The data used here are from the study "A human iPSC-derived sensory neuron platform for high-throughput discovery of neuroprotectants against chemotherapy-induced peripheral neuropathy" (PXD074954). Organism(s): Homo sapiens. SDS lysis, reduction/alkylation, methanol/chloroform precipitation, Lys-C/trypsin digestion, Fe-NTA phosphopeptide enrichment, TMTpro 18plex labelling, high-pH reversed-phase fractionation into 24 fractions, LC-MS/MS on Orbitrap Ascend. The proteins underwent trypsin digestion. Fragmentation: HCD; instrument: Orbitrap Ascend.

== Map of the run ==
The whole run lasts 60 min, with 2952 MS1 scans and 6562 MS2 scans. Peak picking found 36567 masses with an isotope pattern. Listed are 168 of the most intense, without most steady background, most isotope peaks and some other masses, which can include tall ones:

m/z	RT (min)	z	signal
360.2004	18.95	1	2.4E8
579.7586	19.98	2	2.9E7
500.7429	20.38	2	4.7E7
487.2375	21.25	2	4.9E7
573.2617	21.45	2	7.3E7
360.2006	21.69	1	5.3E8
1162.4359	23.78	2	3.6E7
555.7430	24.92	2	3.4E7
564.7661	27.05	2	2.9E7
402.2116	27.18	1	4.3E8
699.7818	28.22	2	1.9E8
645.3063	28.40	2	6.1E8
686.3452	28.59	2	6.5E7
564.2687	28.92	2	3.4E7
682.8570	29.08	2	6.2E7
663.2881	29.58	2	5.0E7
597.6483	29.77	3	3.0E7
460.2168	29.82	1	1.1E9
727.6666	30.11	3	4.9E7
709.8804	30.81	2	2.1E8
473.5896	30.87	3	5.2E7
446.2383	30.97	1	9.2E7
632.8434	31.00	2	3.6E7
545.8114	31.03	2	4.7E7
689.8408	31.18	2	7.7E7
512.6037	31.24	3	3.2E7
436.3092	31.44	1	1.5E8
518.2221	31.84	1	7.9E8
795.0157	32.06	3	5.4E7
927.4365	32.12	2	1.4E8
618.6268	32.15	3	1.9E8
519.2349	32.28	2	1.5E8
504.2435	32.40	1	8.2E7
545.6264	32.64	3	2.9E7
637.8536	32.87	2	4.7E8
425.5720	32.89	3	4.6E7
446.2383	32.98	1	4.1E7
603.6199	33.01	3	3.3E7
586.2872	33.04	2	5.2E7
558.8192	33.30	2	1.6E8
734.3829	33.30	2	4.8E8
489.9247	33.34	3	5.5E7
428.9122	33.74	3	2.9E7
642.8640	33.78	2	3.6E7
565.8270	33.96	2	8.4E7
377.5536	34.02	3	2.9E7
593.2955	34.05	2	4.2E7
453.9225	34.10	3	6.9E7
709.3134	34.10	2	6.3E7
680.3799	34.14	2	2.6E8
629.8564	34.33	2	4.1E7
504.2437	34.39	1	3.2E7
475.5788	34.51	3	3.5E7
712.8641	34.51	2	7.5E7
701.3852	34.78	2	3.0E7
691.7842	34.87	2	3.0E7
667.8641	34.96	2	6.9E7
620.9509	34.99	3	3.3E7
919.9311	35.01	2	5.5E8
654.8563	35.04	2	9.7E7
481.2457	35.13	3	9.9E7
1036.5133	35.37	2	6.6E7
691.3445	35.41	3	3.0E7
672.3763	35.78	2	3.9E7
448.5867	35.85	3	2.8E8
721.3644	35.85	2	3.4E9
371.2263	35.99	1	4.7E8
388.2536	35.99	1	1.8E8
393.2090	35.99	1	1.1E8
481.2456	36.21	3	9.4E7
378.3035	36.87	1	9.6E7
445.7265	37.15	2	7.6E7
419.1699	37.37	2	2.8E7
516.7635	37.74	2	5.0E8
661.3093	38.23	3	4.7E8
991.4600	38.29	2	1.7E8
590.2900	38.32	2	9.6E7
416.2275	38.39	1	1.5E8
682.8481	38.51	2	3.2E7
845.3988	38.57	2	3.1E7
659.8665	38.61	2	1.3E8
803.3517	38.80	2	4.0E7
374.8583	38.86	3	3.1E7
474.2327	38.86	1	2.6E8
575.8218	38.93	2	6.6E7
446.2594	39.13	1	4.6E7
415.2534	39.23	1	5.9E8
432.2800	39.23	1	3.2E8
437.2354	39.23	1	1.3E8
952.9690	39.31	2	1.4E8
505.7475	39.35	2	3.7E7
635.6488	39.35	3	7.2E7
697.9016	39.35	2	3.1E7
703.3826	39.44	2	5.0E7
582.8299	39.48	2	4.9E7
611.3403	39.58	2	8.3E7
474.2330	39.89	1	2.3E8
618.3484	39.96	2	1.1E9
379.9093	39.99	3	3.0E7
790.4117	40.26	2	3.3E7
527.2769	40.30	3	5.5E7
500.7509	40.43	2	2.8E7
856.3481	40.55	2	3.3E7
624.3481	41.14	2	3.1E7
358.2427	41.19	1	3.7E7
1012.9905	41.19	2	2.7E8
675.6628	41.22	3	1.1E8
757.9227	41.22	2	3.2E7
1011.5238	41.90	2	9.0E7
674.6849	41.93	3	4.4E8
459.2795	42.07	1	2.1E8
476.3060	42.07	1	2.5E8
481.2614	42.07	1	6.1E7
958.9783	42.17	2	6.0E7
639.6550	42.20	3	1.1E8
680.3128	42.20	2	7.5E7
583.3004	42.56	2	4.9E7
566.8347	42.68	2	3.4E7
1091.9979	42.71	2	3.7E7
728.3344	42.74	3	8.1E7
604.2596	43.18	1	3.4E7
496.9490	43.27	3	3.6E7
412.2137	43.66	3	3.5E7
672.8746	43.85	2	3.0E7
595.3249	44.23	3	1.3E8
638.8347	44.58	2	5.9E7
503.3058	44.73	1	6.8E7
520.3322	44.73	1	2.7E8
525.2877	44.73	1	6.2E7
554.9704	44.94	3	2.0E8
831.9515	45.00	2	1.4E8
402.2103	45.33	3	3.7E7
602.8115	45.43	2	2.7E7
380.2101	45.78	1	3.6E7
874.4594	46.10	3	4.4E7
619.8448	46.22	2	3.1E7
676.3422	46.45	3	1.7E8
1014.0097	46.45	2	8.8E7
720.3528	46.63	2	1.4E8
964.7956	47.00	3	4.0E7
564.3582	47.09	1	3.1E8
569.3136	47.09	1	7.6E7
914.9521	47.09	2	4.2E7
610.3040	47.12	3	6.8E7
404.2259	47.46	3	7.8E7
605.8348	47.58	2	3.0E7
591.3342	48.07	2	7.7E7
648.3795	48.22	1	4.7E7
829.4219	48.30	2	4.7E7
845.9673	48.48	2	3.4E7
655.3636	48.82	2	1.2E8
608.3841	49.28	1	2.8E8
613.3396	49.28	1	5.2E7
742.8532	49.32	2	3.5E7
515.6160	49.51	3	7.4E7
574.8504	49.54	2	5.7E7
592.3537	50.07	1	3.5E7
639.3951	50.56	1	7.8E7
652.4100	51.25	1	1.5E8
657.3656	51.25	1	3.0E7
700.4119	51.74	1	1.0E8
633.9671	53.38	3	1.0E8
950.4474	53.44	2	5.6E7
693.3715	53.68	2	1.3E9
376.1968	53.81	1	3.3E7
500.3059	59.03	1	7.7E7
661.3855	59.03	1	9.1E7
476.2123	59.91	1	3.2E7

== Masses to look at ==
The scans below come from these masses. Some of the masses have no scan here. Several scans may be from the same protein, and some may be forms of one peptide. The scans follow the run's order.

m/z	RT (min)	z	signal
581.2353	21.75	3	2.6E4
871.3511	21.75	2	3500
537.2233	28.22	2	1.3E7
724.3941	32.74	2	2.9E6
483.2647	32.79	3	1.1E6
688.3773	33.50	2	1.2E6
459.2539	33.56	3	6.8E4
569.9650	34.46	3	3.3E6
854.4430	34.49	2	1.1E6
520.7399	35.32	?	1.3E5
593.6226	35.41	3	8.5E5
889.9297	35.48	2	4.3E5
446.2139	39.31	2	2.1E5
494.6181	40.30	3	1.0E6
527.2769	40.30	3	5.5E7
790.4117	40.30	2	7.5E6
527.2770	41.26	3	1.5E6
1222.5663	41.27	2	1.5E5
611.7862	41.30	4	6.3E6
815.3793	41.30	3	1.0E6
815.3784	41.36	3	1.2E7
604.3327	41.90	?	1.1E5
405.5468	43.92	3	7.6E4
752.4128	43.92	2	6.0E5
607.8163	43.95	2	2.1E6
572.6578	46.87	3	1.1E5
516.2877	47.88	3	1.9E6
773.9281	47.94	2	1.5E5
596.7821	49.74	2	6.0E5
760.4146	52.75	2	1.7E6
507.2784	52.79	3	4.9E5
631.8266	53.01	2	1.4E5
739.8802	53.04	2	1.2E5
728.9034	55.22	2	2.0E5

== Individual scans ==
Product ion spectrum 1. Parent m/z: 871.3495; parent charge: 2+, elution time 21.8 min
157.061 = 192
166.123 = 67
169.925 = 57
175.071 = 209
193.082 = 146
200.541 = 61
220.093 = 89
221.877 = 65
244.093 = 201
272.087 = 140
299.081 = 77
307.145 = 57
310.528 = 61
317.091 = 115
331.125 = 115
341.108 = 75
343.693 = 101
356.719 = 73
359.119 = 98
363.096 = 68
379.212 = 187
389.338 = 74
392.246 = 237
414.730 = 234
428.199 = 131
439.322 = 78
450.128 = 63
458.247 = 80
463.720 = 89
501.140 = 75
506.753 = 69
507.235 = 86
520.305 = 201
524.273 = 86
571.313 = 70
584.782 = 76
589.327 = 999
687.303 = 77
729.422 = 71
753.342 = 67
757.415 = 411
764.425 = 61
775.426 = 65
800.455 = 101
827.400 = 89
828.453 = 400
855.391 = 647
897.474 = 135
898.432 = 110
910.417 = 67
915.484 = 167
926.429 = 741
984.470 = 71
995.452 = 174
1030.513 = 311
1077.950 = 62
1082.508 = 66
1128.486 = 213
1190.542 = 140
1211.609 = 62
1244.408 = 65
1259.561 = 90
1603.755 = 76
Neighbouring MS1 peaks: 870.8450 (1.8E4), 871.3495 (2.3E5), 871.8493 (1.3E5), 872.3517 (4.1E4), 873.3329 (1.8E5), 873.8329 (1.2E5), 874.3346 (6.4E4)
Interpreted peaks: y2-H2O 175.071; y2 193.082; int SDC(cam) 363.096; b1 392.246; int SDC(cam)S 450.128; b2 520.305; b3-H3PO4 589.327; b3 687.303; b5-H3PO4 757.415; a5 827.400; b6-H3PO4 828.453; b5 855.391; a6 898.432; b7-H3PO4 915.484; b6 926.429; b7-H2O 995.452; b8-H3PO4 1030.513; b8 1128.486; b9-H3PO4 1190.542
First choice: (tmtpro)-SQS(ph)PAASDC(cam)SSSSS
Match confidence: secure

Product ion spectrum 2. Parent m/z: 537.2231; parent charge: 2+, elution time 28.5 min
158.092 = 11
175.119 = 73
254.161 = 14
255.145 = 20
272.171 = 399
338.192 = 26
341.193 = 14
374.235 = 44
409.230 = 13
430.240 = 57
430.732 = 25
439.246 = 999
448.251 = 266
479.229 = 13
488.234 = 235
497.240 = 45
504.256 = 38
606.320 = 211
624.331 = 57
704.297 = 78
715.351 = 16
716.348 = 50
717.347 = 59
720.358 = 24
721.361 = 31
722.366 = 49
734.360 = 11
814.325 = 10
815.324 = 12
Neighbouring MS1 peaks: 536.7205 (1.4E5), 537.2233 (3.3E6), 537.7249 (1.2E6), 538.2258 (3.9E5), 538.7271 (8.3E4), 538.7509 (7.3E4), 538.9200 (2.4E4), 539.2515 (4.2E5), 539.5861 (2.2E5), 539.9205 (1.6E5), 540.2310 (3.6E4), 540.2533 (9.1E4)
Interpreted peaks: -
First choice: no confident match

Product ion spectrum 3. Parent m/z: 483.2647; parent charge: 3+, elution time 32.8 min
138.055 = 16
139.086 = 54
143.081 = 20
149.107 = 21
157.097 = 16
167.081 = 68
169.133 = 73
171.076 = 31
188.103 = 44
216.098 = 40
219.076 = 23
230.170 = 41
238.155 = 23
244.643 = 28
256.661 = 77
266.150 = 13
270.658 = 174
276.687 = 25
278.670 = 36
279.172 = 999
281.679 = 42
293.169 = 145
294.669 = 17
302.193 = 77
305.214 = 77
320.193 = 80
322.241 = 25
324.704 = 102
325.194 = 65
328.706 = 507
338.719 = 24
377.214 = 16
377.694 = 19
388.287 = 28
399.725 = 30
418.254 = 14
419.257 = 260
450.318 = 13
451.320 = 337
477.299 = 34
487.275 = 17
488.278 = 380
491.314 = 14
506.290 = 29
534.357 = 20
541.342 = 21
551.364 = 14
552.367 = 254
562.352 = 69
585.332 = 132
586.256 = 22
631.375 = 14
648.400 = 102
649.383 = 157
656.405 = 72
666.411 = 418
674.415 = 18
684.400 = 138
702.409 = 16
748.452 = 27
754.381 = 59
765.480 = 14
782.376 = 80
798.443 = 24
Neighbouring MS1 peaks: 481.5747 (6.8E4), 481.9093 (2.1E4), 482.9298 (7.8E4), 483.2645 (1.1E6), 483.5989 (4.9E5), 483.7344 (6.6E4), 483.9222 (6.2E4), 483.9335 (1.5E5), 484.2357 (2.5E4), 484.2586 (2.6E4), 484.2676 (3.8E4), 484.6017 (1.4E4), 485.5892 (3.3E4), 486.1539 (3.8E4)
Interpreted peaks: int NT-CO 188.103; int NT 216.098; y2++ 276.687; intact tag 305.214; y3-H2O++ 324.704; y3-NH3++ 325.194; b1 419.257; y1 451.320; b2-H3PO4 488.278; y2-H2O 534.357; y2 552.367; b3-H3PO4 585.332; b2 586.256; y3-H2O 648.400; y3-NH3 649.383; y3 666.411; b4-H3PO4 684.400; y4-NH3 748.452; a4 754.381; y4 765.480; b4 782.376; b5-H3PO4 798.443
First choice: (tmtpro)-NS(ph)PVNTK(tmtpro)
Match confidence: secure

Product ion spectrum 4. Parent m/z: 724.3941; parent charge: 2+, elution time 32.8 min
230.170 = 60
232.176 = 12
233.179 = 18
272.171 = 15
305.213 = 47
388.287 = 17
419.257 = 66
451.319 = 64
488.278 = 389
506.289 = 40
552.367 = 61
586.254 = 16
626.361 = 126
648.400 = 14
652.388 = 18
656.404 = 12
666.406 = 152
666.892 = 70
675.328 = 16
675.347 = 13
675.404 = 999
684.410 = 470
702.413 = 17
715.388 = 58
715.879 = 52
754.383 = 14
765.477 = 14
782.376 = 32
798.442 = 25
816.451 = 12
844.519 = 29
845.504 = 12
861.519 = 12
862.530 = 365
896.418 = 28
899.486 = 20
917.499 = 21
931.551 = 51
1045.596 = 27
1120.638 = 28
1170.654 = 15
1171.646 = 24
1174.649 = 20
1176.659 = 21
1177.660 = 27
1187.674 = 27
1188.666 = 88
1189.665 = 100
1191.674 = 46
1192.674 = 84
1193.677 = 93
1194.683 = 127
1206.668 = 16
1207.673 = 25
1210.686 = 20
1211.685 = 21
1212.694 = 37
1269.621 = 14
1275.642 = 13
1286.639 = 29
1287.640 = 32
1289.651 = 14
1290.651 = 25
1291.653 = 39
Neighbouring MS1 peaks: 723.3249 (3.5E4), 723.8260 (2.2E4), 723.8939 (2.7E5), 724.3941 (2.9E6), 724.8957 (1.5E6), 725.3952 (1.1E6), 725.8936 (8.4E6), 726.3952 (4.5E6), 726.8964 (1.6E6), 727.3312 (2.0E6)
Same neutral mass as scan 3, in a different charge state and at about the same time. Shared peaks include scan 3's b1, b2, b4, y1, y2, y3 and y4.
Interpreted peaks: intact tag 305.213; b1 419.257; y1 451.319; b2-H3PO4 488.278; y2 552.367; b2 586.254; y3-H2O 648.400; y3 666.406; prec-H3PO4++ 675.404; prec-H2O++ 715.388; prec-NH3++ 715.879; a4 754.383; y4 765.477; b4 782.376; b5-H3PO4 798.442; y5-H2O 844.519; y5-NH3 845.504; y5 862.530; b5 896.418; b6-H3PO4 899.486; y6-H3PO4 931.551
First choice: (tmtpro)-NS(ph)PVNTK(tmtpro)
Match confidence: secure

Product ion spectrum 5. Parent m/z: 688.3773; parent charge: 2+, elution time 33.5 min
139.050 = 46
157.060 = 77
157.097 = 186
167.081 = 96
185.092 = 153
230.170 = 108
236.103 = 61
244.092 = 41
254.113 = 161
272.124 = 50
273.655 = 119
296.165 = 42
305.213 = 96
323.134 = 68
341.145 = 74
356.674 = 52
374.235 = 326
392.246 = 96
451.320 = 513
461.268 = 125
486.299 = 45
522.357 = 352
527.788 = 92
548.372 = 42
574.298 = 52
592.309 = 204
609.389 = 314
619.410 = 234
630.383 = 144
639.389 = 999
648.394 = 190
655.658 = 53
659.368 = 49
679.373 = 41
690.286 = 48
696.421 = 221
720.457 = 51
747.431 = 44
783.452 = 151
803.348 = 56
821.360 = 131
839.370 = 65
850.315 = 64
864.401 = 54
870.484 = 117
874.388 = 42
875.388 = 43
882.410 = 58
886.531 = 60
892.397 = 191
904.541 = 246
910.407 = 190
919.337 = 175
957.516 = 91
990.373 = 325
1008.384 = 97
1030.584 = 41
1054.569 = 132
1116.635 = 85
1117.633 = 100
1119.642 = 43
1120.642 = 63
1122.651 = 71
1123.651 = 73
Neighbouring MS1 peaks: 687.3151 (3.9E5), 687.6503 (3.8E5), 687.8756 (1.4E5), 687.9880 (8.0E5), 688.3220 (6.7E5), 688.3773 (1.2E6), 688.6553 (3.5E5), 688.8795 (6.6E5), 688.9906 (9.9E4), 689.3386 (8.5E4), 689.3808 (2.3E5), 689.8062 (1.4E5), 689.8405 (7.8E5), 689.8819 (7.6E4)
Interpreted peaks: intact tag 305.213; y1 451.320; y2 522.357; y3 619.410; prec-H3PO4++ 639.389; b4-H3PO4 659.368; prec-H2O++ 679.373; y4 720.457; y6-H2O 886.531; y6 904.541
First choice: (tmtpro)-S(ph)PSTPAK(tmtpro)
Match confidence: probable

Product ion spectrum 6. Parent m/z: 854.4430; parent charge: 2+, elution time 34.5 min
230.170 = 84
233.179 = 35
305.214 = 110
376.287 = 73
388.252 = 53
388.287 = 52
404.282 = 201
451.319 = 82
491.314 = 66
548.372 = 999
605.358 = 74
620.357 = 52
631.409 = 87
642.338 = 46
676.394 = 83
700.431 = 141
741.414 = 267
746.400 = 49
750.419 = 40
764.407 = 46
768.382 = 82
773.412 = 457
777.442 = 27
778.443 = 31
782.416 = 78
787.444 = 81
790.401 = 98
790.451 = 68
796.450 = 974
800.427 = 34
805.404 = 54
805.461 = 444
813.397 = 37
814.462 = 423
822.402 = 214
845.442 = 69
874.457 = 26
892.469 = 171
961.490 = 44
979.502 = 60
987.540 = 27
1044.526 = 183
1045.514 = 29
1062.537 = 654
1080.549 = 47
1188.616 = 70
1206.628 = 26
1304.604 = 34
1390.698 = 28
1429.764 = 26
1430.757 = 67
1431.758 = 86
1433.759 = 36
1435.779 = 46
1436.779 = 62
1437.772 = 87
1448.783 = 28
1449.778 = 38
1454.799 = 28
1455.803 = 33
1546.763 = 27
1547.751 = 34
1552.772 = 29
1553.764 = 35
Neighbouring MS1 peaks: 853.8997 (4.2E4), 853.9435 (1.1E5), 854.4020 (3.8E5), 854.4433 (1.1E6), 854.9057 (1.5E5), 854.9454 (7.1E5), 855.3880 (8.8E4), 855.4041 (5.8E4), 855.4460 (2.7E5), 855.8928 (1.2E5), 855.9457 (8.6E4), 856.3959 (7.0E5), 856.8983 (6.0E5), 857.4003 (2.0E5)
Interpreted peaks: intact tag 305.214; a1 376.287; b1 404.282; y1 451.319; b2 491.314; y2 548.372; b3 605.358; y3-H3PO4 631.409; b4 676.394; prec-H3PO4++ 805.461; prec-H2O++ 845.442; b6-H2O 874.457; b6 892.469; b7-H2O 961.490; b7 979.502; b8-H3PO4 1062.537; y9-H3PO4 1206.628; y9 1304.604
First choice: (tmtpro)-VSNAESST(ph)PK(tmtpro)
Match confidence: secure

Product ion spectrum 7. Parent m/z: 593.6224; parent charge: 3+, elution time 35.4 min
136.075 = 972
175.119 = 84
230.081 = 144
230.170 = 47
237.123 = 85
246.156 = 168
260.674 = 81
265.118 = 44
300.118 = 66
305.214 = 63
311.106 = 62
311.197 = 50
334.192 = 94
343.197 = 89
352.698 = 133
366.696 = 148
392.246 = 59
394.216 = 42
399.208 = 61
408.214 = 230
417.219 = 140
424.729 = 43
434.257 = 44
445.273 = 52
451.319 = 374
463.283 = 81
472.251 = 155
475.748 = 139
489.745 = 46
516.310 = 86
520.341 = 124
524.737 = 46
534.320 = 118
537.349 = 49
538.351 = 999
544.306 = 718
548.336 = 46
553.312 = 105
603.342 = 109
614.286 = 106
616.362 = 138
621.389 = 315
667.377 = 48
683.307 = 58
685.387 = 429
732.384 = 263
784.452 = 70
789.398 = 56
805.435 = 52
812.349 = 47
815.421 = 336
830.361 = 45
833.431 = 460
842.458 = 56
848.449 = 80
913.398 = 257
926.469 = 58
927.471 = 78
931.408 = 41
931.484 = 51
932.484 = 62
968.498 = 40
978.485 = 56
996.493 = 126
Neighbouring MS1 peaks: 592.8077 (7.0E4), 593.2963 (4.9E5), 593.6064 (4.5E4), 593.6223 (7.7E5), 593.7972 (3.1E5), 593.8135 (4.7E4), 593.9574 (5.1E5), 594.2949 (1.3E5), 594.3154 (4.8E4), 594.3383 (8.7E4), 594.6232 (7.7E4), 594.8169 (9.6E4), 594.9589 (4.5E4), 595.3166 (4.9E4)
Interpreted peaks: imm. Y 136.075; int TY-CO 237.123; y2-H2O++ 260.674; int TY 265.118; intact tag 305.214; int YM(ox) 311.106; y3-CH4SO++ 311.197; y3-H2O++ 334.192; y3++ 343.197; b1 392.246; y4++ 424.729; b2-H2O 445.273; y1 451.319; b2 463.283; b3-H2O 516.310; y2-H2O 520.341; b3 534.320; y2 538.351; b4-H3PO4 603.342; y3-CH4SO 621.389; y3-H2O 667.377; b4-H2O 683.307; y3 685.387; b5-H3PO4 732.384; y4-CH4SO 784.452; b5-H2O 812.349; b5 830.361; b6-H3PO4 833.431; y4 848.449; b6-H2O 913.398; b6 931.408; y5-H2O 931.484; b7-H3PO4 996.493
First choice: (tmtpro)-SAAS(ph)ETYM(ox)SK(tmtpro)
Match confidence: favoured
Next best: (tmtpro)-S(ph)AASETYM(ox)SK(tmtpro) [outside chance]
Too few site-determining ions to place the modification firmly.

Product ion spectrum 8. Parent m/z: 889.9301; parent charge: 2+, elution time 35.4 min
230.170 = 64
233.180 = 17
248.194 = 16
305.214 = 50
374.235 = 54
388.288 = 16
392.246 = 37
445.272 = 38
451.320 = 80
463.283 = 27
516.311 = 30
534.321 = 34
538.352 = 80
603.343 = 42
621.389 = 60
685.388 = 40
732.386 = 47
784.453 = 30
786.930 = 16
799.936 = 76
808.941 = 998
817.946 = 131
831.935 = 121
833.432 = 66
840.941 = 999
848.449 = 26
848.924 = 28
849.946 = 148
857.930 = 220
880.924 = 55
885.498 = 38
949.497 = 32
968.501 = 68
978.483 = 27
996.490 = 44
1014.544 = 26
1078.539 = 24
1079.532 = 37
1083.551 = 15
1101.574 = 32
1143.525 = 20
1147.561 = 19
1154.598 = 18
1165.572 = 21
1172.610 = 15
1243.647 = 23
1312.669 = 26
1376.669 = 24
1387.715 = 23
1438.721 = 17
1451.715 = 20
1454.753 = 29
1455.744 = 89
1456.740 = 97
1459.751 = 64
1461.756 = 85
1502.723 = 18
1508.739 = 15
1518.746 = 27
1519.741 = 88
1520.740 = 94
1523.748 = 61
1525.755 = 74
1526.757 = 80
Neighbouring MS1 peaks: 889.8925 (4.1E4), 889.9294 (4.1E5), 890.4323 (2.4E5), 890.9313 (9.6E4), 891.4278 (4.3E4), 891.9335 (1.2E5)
Interpreted peaks: intact tag 305.214; b1 392.246; b2-H2O 445.272; y1 451.320; b2 463.283; b3-H2O 516.311; b3 534.321; y2 538.352; b4-H3PO4 603.343; y3-CH4SO 621.389; y3 685.388; b5-H3PO4 732.386; y4-CH4SO 784.453; b6-H3PO4 833.432; prec-H3PO4++ 840.941; y4 848.449; prec-CH4SO++ 857.930; prec-H2O++ 880.924; y5-CH4SO 885.498; y5 949.497; b7-H3PO4 996.490; y6-CH4SO 1014.544; y6 1078.539; b8-H3PO4 1143.525; y7-H3PO4 1147.561
First choice: (tmtpro)-SAAS(ph)ETYM(ox)SK(tmtpro)
Match confidence: probable

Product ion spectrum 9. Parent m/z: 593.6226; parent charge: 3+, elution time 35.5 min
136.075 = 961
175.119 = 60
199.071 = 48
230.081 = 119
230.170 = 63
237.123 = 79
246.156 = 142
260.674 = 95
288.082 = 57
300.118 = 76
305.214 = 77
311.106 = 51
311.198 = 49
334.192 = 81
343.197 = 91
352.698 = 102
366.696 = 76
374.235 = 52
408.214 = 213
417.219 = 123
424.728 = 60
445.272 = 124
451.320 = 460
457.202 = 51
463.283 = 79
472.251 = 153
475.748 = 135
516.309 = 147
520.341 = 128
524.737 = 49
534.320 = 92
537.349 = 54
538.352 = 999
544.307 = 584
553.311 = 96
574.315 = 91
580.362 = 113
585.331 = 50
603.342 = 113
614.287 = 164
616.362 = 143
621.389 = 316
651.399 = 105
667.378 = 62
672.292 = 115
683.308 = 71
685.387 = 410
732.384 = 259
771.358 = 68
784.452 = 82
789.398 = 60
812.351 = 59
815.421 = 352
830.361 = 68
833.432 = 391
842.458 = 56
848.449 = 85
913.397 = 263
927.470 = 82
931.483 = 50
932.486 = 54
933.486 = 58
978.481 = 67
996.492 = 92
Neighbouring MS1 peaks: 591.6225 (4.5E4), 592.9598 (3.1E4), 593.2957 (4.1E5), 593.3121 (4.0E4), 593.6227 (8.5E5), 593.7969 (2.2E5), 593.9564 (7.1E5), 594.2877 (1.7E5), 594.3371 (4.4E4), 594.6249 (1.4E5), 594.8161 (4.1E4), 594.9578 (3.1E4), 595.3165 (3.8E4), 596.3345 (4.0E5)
The same neutral mass as scan 8, in a different charge state and at about the same time. A modification may sit on another residue here, which would move the fragments between the two sites. Shared peaks include that scan's y1, y2, y3 and y4.
Interpreted peaks: imm. Y 136.075; y2-H2O++ 260.674; intact tag 305.214; int YM(ox) 311.106; y3-CH4SO++ 311.198; y3-H2O++ 334.192; y3++ 343.197; y4++ 424.728; b2-H3PO4 445.272; y1 451.320; b3-H3PO4 516.309; y2-H2O 520.341; y2 538.352; b4-H3PO4 603.342; b3 614.287; y3-CH4SO 621.389; y3-H2O 667.378; b4-H2O 683.308; y3 685.387; b5-H3PO4 732.384; y4-CH4SO 784.452; b5-H2O 812.351; b5 830.361; b6-H3PO4 833.432; y4 848.449; b6-H2O 913.397; y5-H2O 931.483; y5-H2O isotope 932.486; y5-H2O 2nd isotope 933.486; b7-H3PO4 996.492
First choice: (tmtpro)-S(ph)AASETYM(ox)SK(tmtpro)
Match confidence: secure

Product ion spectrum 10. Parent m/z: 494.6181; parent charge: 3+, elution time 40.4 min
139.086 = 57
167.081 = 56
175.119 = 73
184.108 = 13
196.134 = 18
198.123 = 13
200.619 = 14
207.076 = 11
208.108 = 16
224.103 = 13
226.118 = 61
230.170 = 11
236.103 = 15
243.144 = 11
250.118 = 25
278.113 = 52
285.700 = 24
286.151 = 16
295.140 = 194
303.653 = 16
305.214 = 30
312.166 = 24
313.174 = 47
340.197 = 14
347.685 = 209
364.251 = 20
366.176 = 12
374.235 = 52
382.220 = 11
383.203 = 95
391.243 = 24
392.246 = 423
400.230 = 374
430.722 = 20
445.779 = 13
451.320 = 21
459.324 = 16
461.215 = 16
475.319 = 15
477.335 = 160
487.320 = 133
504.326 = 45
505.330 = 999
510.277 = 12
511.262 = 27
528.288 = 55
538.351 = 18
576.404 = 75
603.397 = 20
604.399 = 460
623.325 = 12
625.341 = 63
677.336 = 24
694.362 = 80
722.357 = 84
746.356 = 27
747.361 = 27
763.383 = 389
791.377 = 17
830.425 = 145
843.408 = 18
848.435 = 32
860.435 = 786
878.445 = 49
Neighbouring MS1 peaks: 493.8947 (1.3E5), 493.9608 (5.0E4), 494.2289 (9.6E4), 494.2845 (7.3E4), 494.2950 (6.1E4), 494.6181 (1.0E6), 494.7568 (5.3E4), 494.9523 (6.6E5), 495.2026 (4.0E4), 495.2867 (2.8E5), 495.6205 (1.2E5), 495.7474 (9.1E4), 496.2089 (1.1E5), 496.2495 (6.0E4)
Interpreted peaks: int S(-h2o)P-CO 139.086; int S(-h2o)P 167.081; y1 175.119; int PQ-CO 198.123; y3++ 200.619; int PQ 226.118; y2-NH3 286.151; int S(-h2o)PQ 295.140; intact tag 305.214; y5++ 313.174; y6++ 347.685; a1 364.251; y3-H2O 382.220; y3-NH3 383.203; b1 392.246; y3 400.230; y8-H2O++ 430.722; a2 477.335; b2-H2O 487.320; b2 505.330; y4-H2O 510.277; y4-NH3 511.262; y4 528.288; a3 576.404; b3 604.399; y5 625.341; y6-NH3 677.336; y6 694.362; y7-H2O 763.383; y8-H2O 860.435; y8 878.445
First choice: (tmtpro)-SIVPSS(-h2o)PQPQR
Match confidence: probable

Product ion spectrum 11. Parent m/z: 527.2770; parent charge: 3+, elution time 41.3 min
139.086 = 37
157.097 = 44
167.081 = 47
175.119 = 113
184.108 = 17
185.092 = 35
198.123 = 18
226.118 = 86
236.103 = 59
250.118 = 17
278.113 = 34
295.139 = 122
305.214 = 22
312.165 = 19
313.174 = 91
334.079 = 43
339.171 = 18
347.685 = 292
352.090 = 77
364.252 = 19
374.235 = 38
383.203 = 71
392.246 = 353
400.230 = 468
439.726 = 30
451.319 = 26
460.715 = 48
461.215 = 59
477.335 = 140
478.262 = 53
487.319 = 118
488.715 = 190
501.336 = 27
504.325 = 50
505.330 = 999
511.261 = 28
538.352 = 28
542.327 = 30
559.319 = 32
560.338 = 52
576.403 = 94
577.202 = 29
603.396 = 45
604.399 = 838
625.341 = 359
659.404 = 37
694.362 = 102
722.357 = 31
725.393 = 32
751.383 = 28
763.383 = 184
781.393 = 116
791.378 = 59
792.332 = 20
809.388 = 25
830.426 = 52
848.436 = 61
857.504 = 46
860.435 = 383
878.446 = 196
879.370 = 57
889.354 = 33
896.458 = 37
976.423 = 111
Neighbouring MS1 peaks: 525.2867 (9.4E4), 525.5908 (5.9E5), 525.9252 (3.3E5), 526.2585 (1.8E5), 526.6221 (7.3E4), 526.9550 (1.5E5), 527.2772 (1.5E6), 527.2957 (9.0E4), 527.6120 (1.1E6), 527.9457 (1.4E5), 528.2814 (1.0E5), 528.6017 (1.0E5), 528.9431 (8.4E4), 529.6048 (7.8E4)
Against scan 10, this peptide measures about 97.98 Da heavier. Recurring here: scan 10's b1, b2, b3, y1, y3, y5 and y5++. Moved by the same mass: scan 10's y6 to 792.332, y8 to 976.423.
Interpreted peaks: int PS-CO 157.097; int PS-H2O 167.081; y1 175.119; int PS 185.092; int PQ-CO 198.123; int PQ 226.118; intact tag 305.214; y5++ 313.174; int PSS(ph)-H2O 334.079; y6-H3PO4++ 347.685; int PSS(ph) 352.090; a1 364.252; y3-NH3 383.203; b1 392.246; y3 400.230; y8-H3PO4++ 439.726; a2 477.335; b2-H2O 487.319; y8++ 488.715; b2 505.330; y4-NH3 511.261; a3 576.403; int PSS(ph)PQ 577.202; b3 604.399; y5 625.341; y6-H3PO4 694.362; y7-H3PO4 781.393; y6 792.332; b6-H3PO4 857.504; y8-H3PO4 878.446; y7 879.370; y8 976.423
First choice: (tmtpro)-SIVPSS(ph)PQPQR
Match confidence: secure

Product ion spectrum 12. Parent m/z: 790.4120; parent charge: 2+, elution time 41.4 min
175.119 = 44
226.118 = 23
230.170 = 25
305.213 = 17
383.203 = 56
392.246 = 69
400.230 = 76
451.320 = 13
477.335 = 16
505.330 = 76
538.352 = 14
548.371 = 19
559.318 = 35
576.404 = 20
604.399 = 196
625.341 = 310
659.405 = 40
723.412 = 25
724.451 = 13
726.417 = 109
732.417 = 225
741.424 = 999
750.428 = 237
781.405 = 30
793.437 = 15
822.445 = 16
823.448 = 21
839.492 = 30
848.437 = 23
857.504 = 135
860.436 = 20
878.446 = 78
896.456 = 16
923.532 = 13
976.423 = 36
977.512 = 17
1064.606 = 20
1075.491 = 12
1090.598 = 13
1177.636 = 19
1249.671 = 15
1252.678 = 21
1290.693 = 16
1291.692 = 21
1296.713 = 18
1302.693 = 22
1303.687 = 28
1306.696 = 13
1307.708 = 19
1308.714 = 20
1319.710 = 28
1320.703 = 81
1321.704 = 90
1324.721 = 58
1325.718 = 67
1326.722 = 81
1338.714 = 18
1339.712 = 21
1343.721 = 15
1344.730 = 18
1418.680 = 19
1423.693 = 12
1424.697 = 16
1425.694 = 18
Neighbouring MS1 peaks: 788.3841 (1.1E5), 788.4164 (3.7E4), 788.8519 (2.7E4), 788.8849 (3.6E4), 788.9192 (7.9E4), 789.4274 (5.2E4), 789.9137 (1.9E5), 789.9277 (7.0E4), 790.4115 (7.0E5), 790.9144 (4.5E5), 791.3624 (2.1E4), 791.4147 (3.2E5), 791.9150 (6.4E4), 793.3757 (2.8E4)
Same neutral mass as scan 11, in a different charge state and at about the same time. The peaks in common include scan 11's b1, b2, b3, y1, y3, y5 and y8.
Interpreted peaks: y1 175.119; int PQ 226.118; intact tag 305.213; y3-NH3 383.203; b1 392.246; y3 400.230; a2 477.335; b2 505.330; a3 576.404; b3 604.399; y5 625.341; prec-H3PO4++ 741.424; prec-H2O++ 781.405; b6-H3PO4 857.504; y8-H3PO4 878.446; y8 976.423; y9-H3PO4 977.512; y9 1075.491; y10-H3PO4 1090.598
First choice: (tmtpro)-SIVPSS(ph)PQPQR
Match confidence: probable
Next best: (tmtpro)-SIVPS(ph)SPQPQR [outside chance]
Too few site-determining ions to place the modification firmly.

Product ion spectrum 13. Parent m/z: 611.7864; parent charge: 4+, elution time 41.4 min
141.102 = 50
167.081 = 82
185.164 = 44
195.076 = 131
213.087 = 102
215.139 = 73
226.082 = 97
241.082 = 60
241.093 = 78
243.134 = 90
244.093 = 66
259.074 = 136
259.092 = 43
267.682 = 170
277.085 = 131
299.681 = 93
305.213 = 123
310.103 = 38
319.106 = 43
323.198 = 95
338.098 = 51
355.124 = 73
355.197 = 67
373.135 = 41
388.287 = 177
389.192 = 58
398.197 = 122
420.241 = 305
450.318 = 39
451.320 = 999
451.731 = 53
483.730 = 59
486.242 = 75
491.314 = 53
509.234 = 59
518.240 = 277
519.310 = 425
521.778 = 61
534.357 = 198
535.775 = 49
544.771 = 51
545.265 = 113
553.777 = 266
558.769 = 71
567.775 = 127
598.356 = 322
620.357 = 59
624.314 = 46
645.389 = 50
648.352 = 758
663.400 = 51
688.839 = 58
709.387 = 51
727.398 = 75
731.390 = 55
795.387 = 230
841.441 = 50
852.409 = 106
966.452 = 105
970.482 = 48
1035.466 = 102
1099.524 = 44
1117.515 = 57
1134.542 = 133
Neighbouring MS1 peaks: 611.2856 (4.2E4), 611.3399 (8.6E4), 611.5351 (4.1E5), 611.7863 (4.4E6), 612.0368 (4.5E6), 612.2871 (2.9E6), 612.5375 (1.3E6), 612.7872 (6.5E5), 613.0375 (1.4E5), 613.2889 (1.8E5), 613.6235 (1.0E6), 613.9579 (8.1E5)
Interpreted peaks: int IE-CO 215.139; int EN-H2O 226.082; int EE-H2O 241.082; int IE 243.134; int EN 244.093; int EM(ox)-H2O 259.074; int EE 259.092; y2-CH4SO++ 267.682; int EM(ox) 277.085; y2++ 299.681; intact tag 305.213; int M(ox)GN 319.106; int EEN-H2O 355.124; y3-H2O++ 355.197; int EEN 373.135; b1 420.241; y1 451.320; a2 491.314; b2 519.310; y2-CH4SO 534.357; y2 598.356; a3 620.357; b3 648.352; y3-CH4SO 663.400; y3-H2O 709.387; y3 727.398; b4-CH4SO 731.390; b4 795.387; y4 841.441; b5 852.409; b6 966.452; y5 970.482; b7-H3PO4 1035.466; y6 1099.524; b8-H3PO4 1134.542
First choice: (tmtpro)-DVEM(ox)GNS(ph)VIEENEM(ox)K(tmtpro)
Match confidence: secure

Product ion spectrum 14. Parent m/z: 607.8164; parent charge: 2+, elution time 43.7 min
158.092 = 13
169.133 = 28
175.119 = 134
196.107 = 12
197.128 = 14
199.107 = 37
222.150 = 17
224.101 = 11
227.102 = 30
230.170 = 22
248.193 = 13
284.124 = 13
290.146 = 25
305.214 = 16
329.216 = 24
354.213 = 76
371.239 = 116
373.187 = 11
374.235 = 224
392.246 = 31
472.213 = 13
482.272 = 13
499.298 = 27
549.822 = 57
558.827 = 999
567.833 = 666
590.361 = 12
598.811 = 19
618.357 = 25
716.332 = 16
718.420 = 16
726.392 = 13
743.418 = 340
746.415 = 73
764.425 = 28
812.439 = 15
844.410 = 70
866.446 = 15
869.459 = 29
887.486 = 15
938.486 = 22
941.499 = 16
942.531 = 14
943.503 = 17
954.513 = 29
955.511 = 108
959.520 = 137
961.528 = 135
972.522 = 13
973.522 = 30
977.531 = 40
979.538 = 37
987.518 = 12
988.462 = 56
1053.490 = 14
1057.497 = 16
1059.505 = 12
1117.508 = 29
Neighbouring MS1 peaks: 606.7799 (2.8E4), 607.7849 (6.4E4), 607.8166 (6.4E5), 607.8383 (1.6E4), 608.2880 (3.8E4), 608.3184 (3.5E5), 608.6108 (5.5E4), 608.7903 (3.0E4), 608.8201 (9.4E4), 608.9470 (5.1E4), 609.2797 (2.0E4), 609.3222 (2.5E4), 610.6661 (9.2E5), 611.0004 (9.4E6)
Interpreted peaks: y1-NH3 158.092; int PV-CO 169.133; y1 175.119; int PV 197.128; intact tag 305.214; y3-NH3 354.213; y3 371.239; int PFQ 373.187; b1 472.213; y4-NH3 482.272; y4 499.298; prec-H3PO4++ 558.827; prec-H2O++ 598.811; b3-H3PO4 618.357; b3 716.332; y6-NH3 726.392; y6 743.418; b4-H3PO4 746.415; b6-H3PO4 942.531
First choice: (tmtpro)-S(ph)PFQPVR
Match confidence: probable

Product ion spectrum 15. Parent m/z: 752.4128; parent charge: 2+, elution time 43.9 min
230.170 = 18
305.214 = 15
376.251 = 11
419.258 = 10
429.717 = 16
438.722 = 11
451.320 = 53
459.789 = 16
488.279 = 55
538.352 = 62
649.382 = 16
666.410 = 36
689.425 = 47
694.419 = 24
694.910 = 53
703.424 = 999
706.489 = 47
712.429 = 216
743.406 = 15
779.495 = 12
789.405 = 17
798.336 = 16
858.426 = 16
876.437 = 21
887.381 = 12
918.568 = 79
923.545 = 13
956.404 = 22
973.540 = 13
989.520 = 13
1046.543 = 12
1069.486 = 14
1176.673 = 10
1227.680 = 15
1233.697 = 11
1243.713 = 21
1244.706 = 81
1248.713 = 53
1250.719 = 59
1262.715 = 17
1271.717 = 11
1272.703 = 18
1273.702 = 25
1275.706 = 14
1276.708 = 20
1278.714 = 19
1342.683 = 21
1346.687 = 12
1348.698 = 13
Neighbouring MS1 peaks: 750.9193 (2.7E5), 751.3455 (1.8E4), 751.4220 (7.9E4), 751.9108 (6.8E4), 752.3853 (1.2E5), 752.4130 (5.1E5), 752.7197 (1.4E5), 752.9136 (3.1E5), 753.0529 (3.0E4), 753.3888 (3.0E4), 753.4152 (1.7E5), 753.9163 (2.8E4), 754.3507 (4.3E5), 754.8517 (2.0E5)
Interpreted peaks: intact tag 305.214; b1 419.258; y1 451.320; y5++ 459.789; b2-H3PO4 488.279; prec-H3PO4++ 703.424; y3 706.489; prec-H2O++ 743.406; b4 798.336; y5 918.568
First choice: (tmtpro)-NS(ph)PDRVK(tmtpro)
Match confidence: probable

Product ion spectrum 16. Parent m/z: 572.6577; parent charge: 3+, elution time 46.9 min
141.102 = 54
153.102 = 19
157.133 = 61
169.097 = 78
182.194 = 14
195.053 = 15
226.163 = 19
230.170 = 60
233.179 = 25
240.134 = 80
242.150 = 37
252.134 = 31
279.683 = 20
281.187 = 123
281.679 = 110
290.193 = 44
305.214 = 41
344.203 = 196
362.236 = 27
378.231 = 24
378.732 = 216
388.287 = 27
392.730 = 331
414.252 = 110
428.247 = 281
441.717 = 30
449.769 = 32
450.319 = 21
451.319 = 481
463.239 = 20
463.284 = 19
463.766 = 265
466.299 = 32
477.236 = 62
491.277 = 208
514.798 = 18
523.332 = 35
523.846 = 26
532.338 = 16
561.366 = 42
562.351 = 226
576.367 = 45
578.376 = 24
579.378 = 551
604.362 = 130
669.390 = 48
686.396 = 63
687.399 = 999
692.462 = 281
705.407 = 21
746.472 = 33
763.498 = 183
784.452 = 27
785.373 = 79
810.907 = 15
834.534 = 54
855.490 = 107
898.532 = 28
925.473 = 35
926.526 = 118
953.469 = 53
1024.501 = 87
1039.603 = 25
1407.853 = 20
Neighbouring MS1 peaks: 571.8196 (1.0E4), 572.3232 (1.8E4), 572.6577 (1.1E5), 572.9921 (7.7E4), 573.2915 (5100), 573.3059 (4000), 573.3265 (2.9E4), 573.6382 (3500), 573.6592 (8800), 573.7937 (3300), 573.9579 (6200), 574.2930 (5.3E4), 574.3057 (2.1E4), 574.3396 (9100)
Interpreted peaks: int PA-CO 141.102; int PA 169.097; y1++ 226.163; int PAA 240.134; int IQ 242.150; y2-NH3++ 281.679; y2++ 290.193; intact tag 305.214; b1 362.236; y1 451.319; a2 463.284; y6++ 466.299; b2 491.277; y2-H2O 561.366; y2-NH3 562.351; a3 576.367; y2 579.378; b3 604.362; b4-H3PO4 687.399; y3 692.462; y4-NH3 746.472; y4 763.498; b5-H3PO4 784.452; b4 785.373; y5 834.534; b6-H3PO4 855.490; a6 925.473; b7-H3PO4 926.526; b6 953.469; b7 1024.501; b8-H3PO4 1039.603
First choice: (tmtpro)-GEIT(ph)PAAIQK(tmtpro)
Match confidence: secure

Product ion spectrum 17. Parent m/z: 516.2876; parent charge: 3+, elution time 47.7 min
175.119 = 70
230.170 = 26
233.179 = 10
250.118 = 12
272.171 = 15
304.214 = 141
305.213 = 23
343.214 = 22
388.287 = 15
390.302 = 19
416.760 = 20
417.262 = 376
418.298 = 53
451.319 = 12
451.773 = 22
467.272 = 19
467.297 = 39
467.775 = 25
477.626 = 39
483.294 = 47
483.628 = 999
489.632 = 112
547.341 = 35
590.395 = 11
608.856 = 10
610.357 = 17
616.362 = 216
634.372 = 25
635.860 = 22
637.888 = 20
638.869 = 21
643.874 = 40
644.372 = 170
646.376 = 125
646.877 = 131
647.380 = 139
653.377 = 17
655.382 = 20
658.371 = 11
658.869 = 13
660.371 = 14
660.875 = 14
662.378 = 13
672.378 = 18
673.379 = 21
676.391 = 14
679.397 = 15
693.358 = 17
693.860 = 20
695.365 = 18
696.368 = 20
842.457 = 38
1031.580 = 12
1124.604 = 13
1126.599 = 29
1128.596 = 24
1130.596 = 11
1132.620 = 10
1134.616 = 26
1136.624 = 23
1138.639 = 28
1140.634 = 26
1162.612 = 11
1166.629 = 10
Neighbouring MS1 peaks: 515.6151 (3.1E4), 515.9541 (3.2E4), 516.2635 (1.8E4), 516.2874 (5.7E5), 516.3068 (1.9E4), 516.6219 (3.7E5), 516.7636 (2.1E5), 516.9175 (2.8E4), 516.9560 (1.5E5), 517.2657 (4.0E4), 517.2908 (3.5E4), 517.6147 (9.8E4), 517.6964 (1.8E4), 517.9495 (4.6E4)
Interpreted peaks: y1 175.119; y2++ 304.214; intact tag 305.213; a1 390.302; y4++ 417.262; b1 418.298; y5-H3PO4++ 451.773; prec-H3PO4+++ 483.628; b2 547.341; y2-NH3 590.395; b3-H3PO4 616.362; b6-H3PO4++ 637.888; b5-H3PO4 842.457; y6-H3PO4 1031.580
First choice: (tmtpro)-IES(ph)PEK(tmtpro)R
Match confidence: secure

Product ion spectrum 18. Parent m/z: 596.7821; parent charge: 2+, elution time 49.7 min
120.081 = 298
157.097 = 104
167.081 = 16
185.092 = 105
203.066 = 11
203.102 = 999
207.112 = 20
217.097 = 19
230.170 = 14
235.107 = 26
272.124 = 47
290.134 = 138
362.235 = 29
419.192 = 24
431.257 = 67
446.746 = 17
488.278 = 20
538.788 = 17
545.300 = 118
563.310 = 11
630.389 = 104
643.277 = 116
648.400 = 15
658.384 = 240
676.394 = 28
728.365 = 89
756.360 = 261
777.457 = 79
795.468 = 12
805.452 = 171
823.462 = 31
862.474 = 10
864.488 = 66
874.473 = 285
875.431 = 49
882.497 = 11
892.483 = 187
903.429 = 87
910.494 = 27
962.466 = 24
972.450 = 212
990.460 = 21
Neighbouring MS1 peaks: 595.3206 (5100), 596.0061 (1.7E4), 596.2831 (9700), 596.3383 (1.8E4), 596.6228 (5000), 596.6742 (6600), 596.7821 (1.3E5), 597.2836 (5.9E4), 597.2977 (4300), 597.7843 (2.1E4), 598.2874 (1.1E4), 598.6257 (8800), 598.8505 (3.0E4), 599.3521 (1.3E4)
Interpreted peaks: imm. F 120.081; y2-H2O 185.092; y2 203.102; int FS-CO 207.112; int FS-H2O 217.097; int FS 235.107; y3-H2O 272.124; y3 290.134; b1 362.235; y4-H2O 419.192; b2-H3PO4 431.257; b3-H3PO4 488.278; b4-H3PO4 545.300; b4 643.277; b5-H3PO4 658.384; a5 728.365; b5 756.360; b6-H3PO4 805.452; a6 875.431; b7-H3PO4 892.483; b6 903.429; a7 962.466; b7-H2O 972.450; b7 990.460
First choice: (tmtpro)-GS(ph)GGLFSPS
Match confidence: secure

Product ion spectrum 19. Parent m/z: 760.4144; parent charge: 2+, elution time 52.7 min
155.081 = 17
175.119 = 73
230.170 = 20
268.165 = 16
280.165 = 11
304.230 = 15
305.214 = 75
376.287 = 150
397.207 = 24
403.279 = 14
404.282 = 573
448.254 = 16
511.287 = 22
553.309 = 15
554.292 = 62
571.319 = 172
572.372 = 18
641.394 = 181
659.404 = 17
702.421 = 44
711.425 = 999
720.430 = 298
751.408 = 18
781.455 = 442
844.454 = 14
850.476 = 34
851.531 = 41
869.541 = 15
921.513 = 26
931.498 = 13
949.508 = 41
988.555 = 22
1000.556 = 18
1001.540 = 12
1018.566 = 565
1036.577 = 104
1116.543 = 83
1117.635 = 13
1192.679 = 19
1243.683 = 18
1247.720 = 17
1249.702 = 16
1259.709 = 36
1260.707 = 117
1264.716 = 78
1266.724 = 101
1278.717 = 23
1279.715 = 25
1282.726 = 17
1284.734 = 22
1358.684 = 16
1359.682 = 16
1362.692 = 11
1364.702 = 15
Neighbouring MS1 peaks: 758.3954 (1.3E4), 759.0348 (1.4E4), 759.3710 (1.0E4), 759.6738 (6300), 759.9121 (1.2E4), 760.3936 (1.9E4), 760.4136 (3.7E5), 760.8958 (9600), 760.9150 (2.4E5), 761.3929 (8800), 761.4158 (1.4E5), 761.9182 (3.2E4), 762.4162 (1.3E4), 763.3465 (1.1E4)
Interpreted peaks: int PG 155.081; y1 175.119; int LPG 268.165; intact tag 305.214; a1 376.287; int PGLE 397.207; b1 404.282; y5-H2O 553.309; y5-NH3 554.292; y5 571.319; b3 572.372; b4-H3PO4 641.394; prec-H3PO4++ 711.425; prec-H2O++ 751.408; y7 781.455; y8-H3PO4 850.476; b6-H3PO4 851.531; y9-H3PO4 921.513; b6-H2O 931.498; b6 949.508; y10-H3PO4 1018.566; y10 1116.543; b10-H3PO4 1247.720
First choice: (tmtpro)-VPAS(ph)PLPGLER
Match confidence: secure

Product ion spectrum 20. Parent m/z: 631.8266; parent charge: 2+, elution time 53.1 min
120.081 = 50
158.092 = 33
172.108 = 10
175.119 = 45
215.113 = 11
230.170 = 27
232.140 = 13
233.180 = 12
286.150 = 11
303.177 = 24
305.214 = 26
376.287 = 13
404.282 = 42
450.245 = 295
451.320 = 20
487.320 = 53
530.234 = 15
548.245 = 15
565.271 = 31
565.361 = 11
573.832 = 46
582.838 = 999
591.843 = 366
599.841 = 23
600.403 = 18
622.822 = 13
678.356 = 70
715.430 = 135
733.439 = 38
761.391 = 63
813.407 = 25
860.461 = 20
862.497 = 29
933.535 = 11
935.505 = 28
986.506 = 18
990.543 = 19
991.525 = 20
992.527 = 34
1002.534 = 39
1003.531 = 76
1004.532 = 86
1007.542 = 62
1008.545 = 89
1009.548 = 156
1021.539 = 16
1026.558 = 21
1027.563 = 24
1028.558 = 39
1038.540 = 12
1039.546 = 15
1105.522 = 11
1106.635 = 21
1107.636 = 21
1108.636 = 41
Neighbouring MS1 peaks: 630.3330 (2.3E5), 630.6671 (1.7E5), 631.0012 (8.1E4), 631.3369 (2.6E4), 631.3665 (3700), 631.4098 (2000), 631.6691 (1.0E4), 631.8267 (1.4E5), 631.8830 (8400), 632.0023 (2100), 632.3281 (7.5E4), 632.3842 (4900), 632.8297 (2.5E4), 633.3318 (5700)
Interpreted peaks: imm. F 120.081; y1-NH3 158.092; y1 175.119; y2-NH3 215.113; y2 232.140; y3-NH3 286.150; y3 303.177; intact tag 305.214; a1 376.287; b1 404.282; y4 450.245; b2-H3PO4 487.320; y5-NH3 548.245; y5 565.271; prec-H3PO4++ 582.838; b3-H3PO4 600.403; prec-H2O++ 622.822; y6 678.356; b4-H3PO4 715.430; y7-H3PO4 761.391; b4 813.407; b5-H3PO4 862.497; b6-H3PO4 933.535
First choice: (tmtpro)-VT(ph)IDFAGR
Match confidence: secure

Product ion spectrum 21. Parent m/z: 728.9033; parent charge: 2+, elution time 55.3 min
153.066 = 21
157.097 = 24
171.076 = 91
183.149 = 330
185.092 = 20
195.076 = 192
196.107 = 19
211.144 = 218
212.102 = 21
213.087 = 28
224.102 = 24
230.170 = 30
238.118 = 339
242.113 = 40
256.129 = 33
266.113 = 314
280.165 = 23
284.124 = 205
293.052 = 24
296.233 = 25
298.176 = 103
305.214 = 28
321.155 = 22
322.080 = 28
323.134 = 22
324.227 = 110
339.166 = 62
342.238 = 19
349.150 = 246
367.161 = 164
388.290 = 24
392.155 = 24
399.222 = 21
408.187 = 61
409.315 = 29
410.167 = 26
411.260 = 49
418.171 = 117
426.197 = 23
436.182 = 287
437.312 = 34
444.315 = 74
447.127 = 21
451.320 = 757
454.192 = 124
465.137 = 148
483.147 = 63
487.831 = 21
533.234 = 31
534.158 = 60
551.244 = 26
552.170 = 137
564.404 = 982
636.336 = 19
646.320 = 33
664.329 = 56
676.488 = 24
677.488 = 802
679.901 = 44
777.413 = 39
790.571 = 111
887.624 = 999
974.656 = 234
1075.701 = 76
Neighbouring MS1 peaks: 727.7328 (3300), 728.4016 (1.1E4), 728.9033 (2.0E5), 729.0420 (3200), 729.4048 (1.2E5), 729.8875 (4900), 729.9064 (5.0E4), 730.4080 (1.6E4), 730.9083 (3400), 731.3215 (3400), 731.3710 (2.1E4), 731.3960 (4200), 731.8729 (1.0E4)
Interpreted peaks: int SP-CO 157.097; int PI-CO 183.149; int SP 185.092; int PI 211.144; b2-H3PO4 213.087; int SPI-H2O 280.165; b3-H3PO4 284.124; b2-H2O 293.052; int SPI 298.176; intact tag 305.214; int PII 324.227; int TSPI 399.222; int SPII 411.260; int PIIL 437.312; y5++ 444.315; y1 451.320; b4-H2O 465.137; b4 483.147; y6++ 487.831; b5-H2O 552.170; y2 564.404; y3 677.488; y4 790.571; y5 887.624; y6 974.656; y7 1075.701
First choice: (ac)-TS(ph)ATSPIILK(tmtpro)
Match confidence: probable
Next best: (ac)-T(ph)SATSPIILK(tmtpro) [outside chance]
Too few site-determining ions to place the modification firmly.

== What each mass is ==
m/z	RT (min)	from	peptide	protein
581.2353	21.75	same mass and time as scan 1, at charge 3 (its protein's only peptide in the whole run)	(tmtpro)-SQS(ph)PAASDC(cam)SSSSS	BAG3 (rests on one peptide)
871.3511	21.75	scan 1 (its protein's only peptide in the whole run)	(tmtpro)-SQS(ph)PAASDC(cam)SSSSS	BAG3 (rests on one peptide)
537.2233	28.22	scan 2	unknown	-
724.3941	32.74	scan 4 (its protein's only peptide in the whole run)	(tmtpro)-NS(ph)PVNTK(tmtpro)	ARPC5L (rests on one peptide)
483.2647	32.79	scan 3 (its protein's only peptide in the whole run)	(tmtpro)-NS(ph)PVNTK(tmtpro)	ARPC5L (rests on one peptide)
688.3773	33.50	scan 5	(tmtpro)-S(ph)PSTPAK(tmtpro)	MYBBP1A
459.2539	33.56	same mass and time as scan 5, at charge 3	(tmtpro)-S(ph)PSTPAK(tmtpro)	MYBBP1A
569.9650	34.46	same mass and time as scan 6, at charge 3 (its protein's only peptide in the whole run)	(tmtpro)-VSNAESST(ph)PK(tmtpro)	FRS2 (rests on one peptide)
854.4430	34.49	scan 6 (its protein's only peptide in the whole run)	(tmtpro)-VSNAESST(ph)PK(tmtpro)	FRS2 (rests on one peptide)
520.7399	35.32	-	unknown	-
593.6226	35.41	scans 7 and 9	(tmtpro)-S(ph)AASETYM(ox)SK(tmtpro)	SRGAP3
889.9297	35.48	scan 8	(tmtpro)-SAAS(ph)ETYM(ox)SK(tmtpro)	SRGAP3
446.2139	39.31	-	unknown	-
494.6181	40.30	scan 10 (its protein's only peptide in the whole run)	(tmtpro)-SIVPSS(-h2o)PQPQR	STIM2 (rests on one peptide)
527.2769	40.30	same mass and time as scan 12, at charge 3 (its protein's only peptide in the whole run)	(tmtpro)-SIVPSS(ph)PQPQR (site uncertain)	STIM2 (rests on one peptide)
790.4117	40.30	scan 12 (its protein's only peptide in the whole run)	(tmtpro)-SIVPSS(ph)PQPQR (site uncertain)	STIM2 (rests on one peptide)
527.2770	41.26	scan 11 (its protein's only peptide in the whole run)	(tmtpro)-SIVPSS(ph)PQPQR	STIM2 (rests on one peptide)
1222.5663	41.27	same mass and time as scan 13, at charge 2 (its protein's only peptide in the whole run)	(tmtpro)-DVEM(ox)GNS(ph)VIEENEM(ox)K(tmtpro)	SLC1A3 (rests on one peptide)
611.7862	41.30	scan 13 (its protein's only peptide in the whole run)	(tmtpro)-DVEM(ox)GNS(ph)VIEENEM(ox)K(tmtpro)	SLC1A3 (rests on one peptide)
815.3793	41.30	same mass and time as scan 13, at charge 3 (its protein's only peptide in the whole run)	(tmtpro)-DVEM(ox)GNS(ph)VIEENEM(ox)K(tmtpro)	SLC1A3 (rests on one peptide)
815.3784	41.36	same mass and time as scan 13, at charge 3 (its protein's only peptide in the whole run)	(tmtpro)-DVEM(ox)GNS(ph)VIEENEM(ox)K(tmtpro)	SLC1A3 (rests on one peptide)
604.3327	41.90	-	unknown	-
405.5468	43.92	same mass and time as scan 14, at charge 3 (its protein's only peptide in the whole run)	(tmtpro)-S(ph)PFQPVR	IRX1 (rests on one peptide)
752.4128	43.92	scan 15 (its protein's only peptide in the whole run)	(tmtpro)-NS(ph)PDRVK(tmtpro)	SOX2 (rests on one peptide)
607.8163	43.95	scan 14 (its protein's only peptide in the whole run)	(tmtpro)-S(ph)PFQPVR	IRX1 (rests on one peptide)
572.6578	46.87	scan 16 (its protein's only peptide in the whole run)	(tmtpro)-GEIT(ph)PAAIQK(tmtpro)	SS18 (rests on one peptide)
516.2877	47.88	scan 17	(tmtpro)-IES(ph)PEK(tmtpro)R	SRGAP3
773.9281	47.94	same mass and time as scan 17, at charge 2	(tmtpro)-IES(ph)PEK(tmtpro)R	SRGAP3
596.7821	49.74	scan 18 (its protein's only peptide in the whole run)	(tmtpro)-GS(ph)GGLFSPS	TNKS1BP1 (rests on one peptide)
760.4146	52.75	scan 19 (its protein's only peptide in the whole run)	(tmtpro)-VPAS(ph)PLPGLER	MARK2 (rests on one peptide)
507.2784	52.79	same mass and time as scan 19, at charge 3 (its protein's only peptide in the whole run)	(tmtpro)-VPAS(ph)PLPGLER	MARK2 (rests on one peptide)
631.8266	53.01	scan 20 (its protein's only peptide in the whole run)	(tmtpro)-VT(ph)IDFAGR	TRIP4 (rests on one peptide)
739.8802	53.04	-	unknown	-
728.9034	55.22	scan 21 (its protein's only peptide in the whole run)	(ac)-TS(ph)ATSPIILK(tmtpro) (site uncertain)	CTNNA2 (rests on one peptide)

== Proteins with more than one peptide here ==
- Scans 7, 8, 9 and 17: 2 peptides of SLIT-ROBO Rho GTPase-activating protein 3 (SRGAP3, O43295). These scans cover residues 413-422 and 906-912 of its 1099 residues.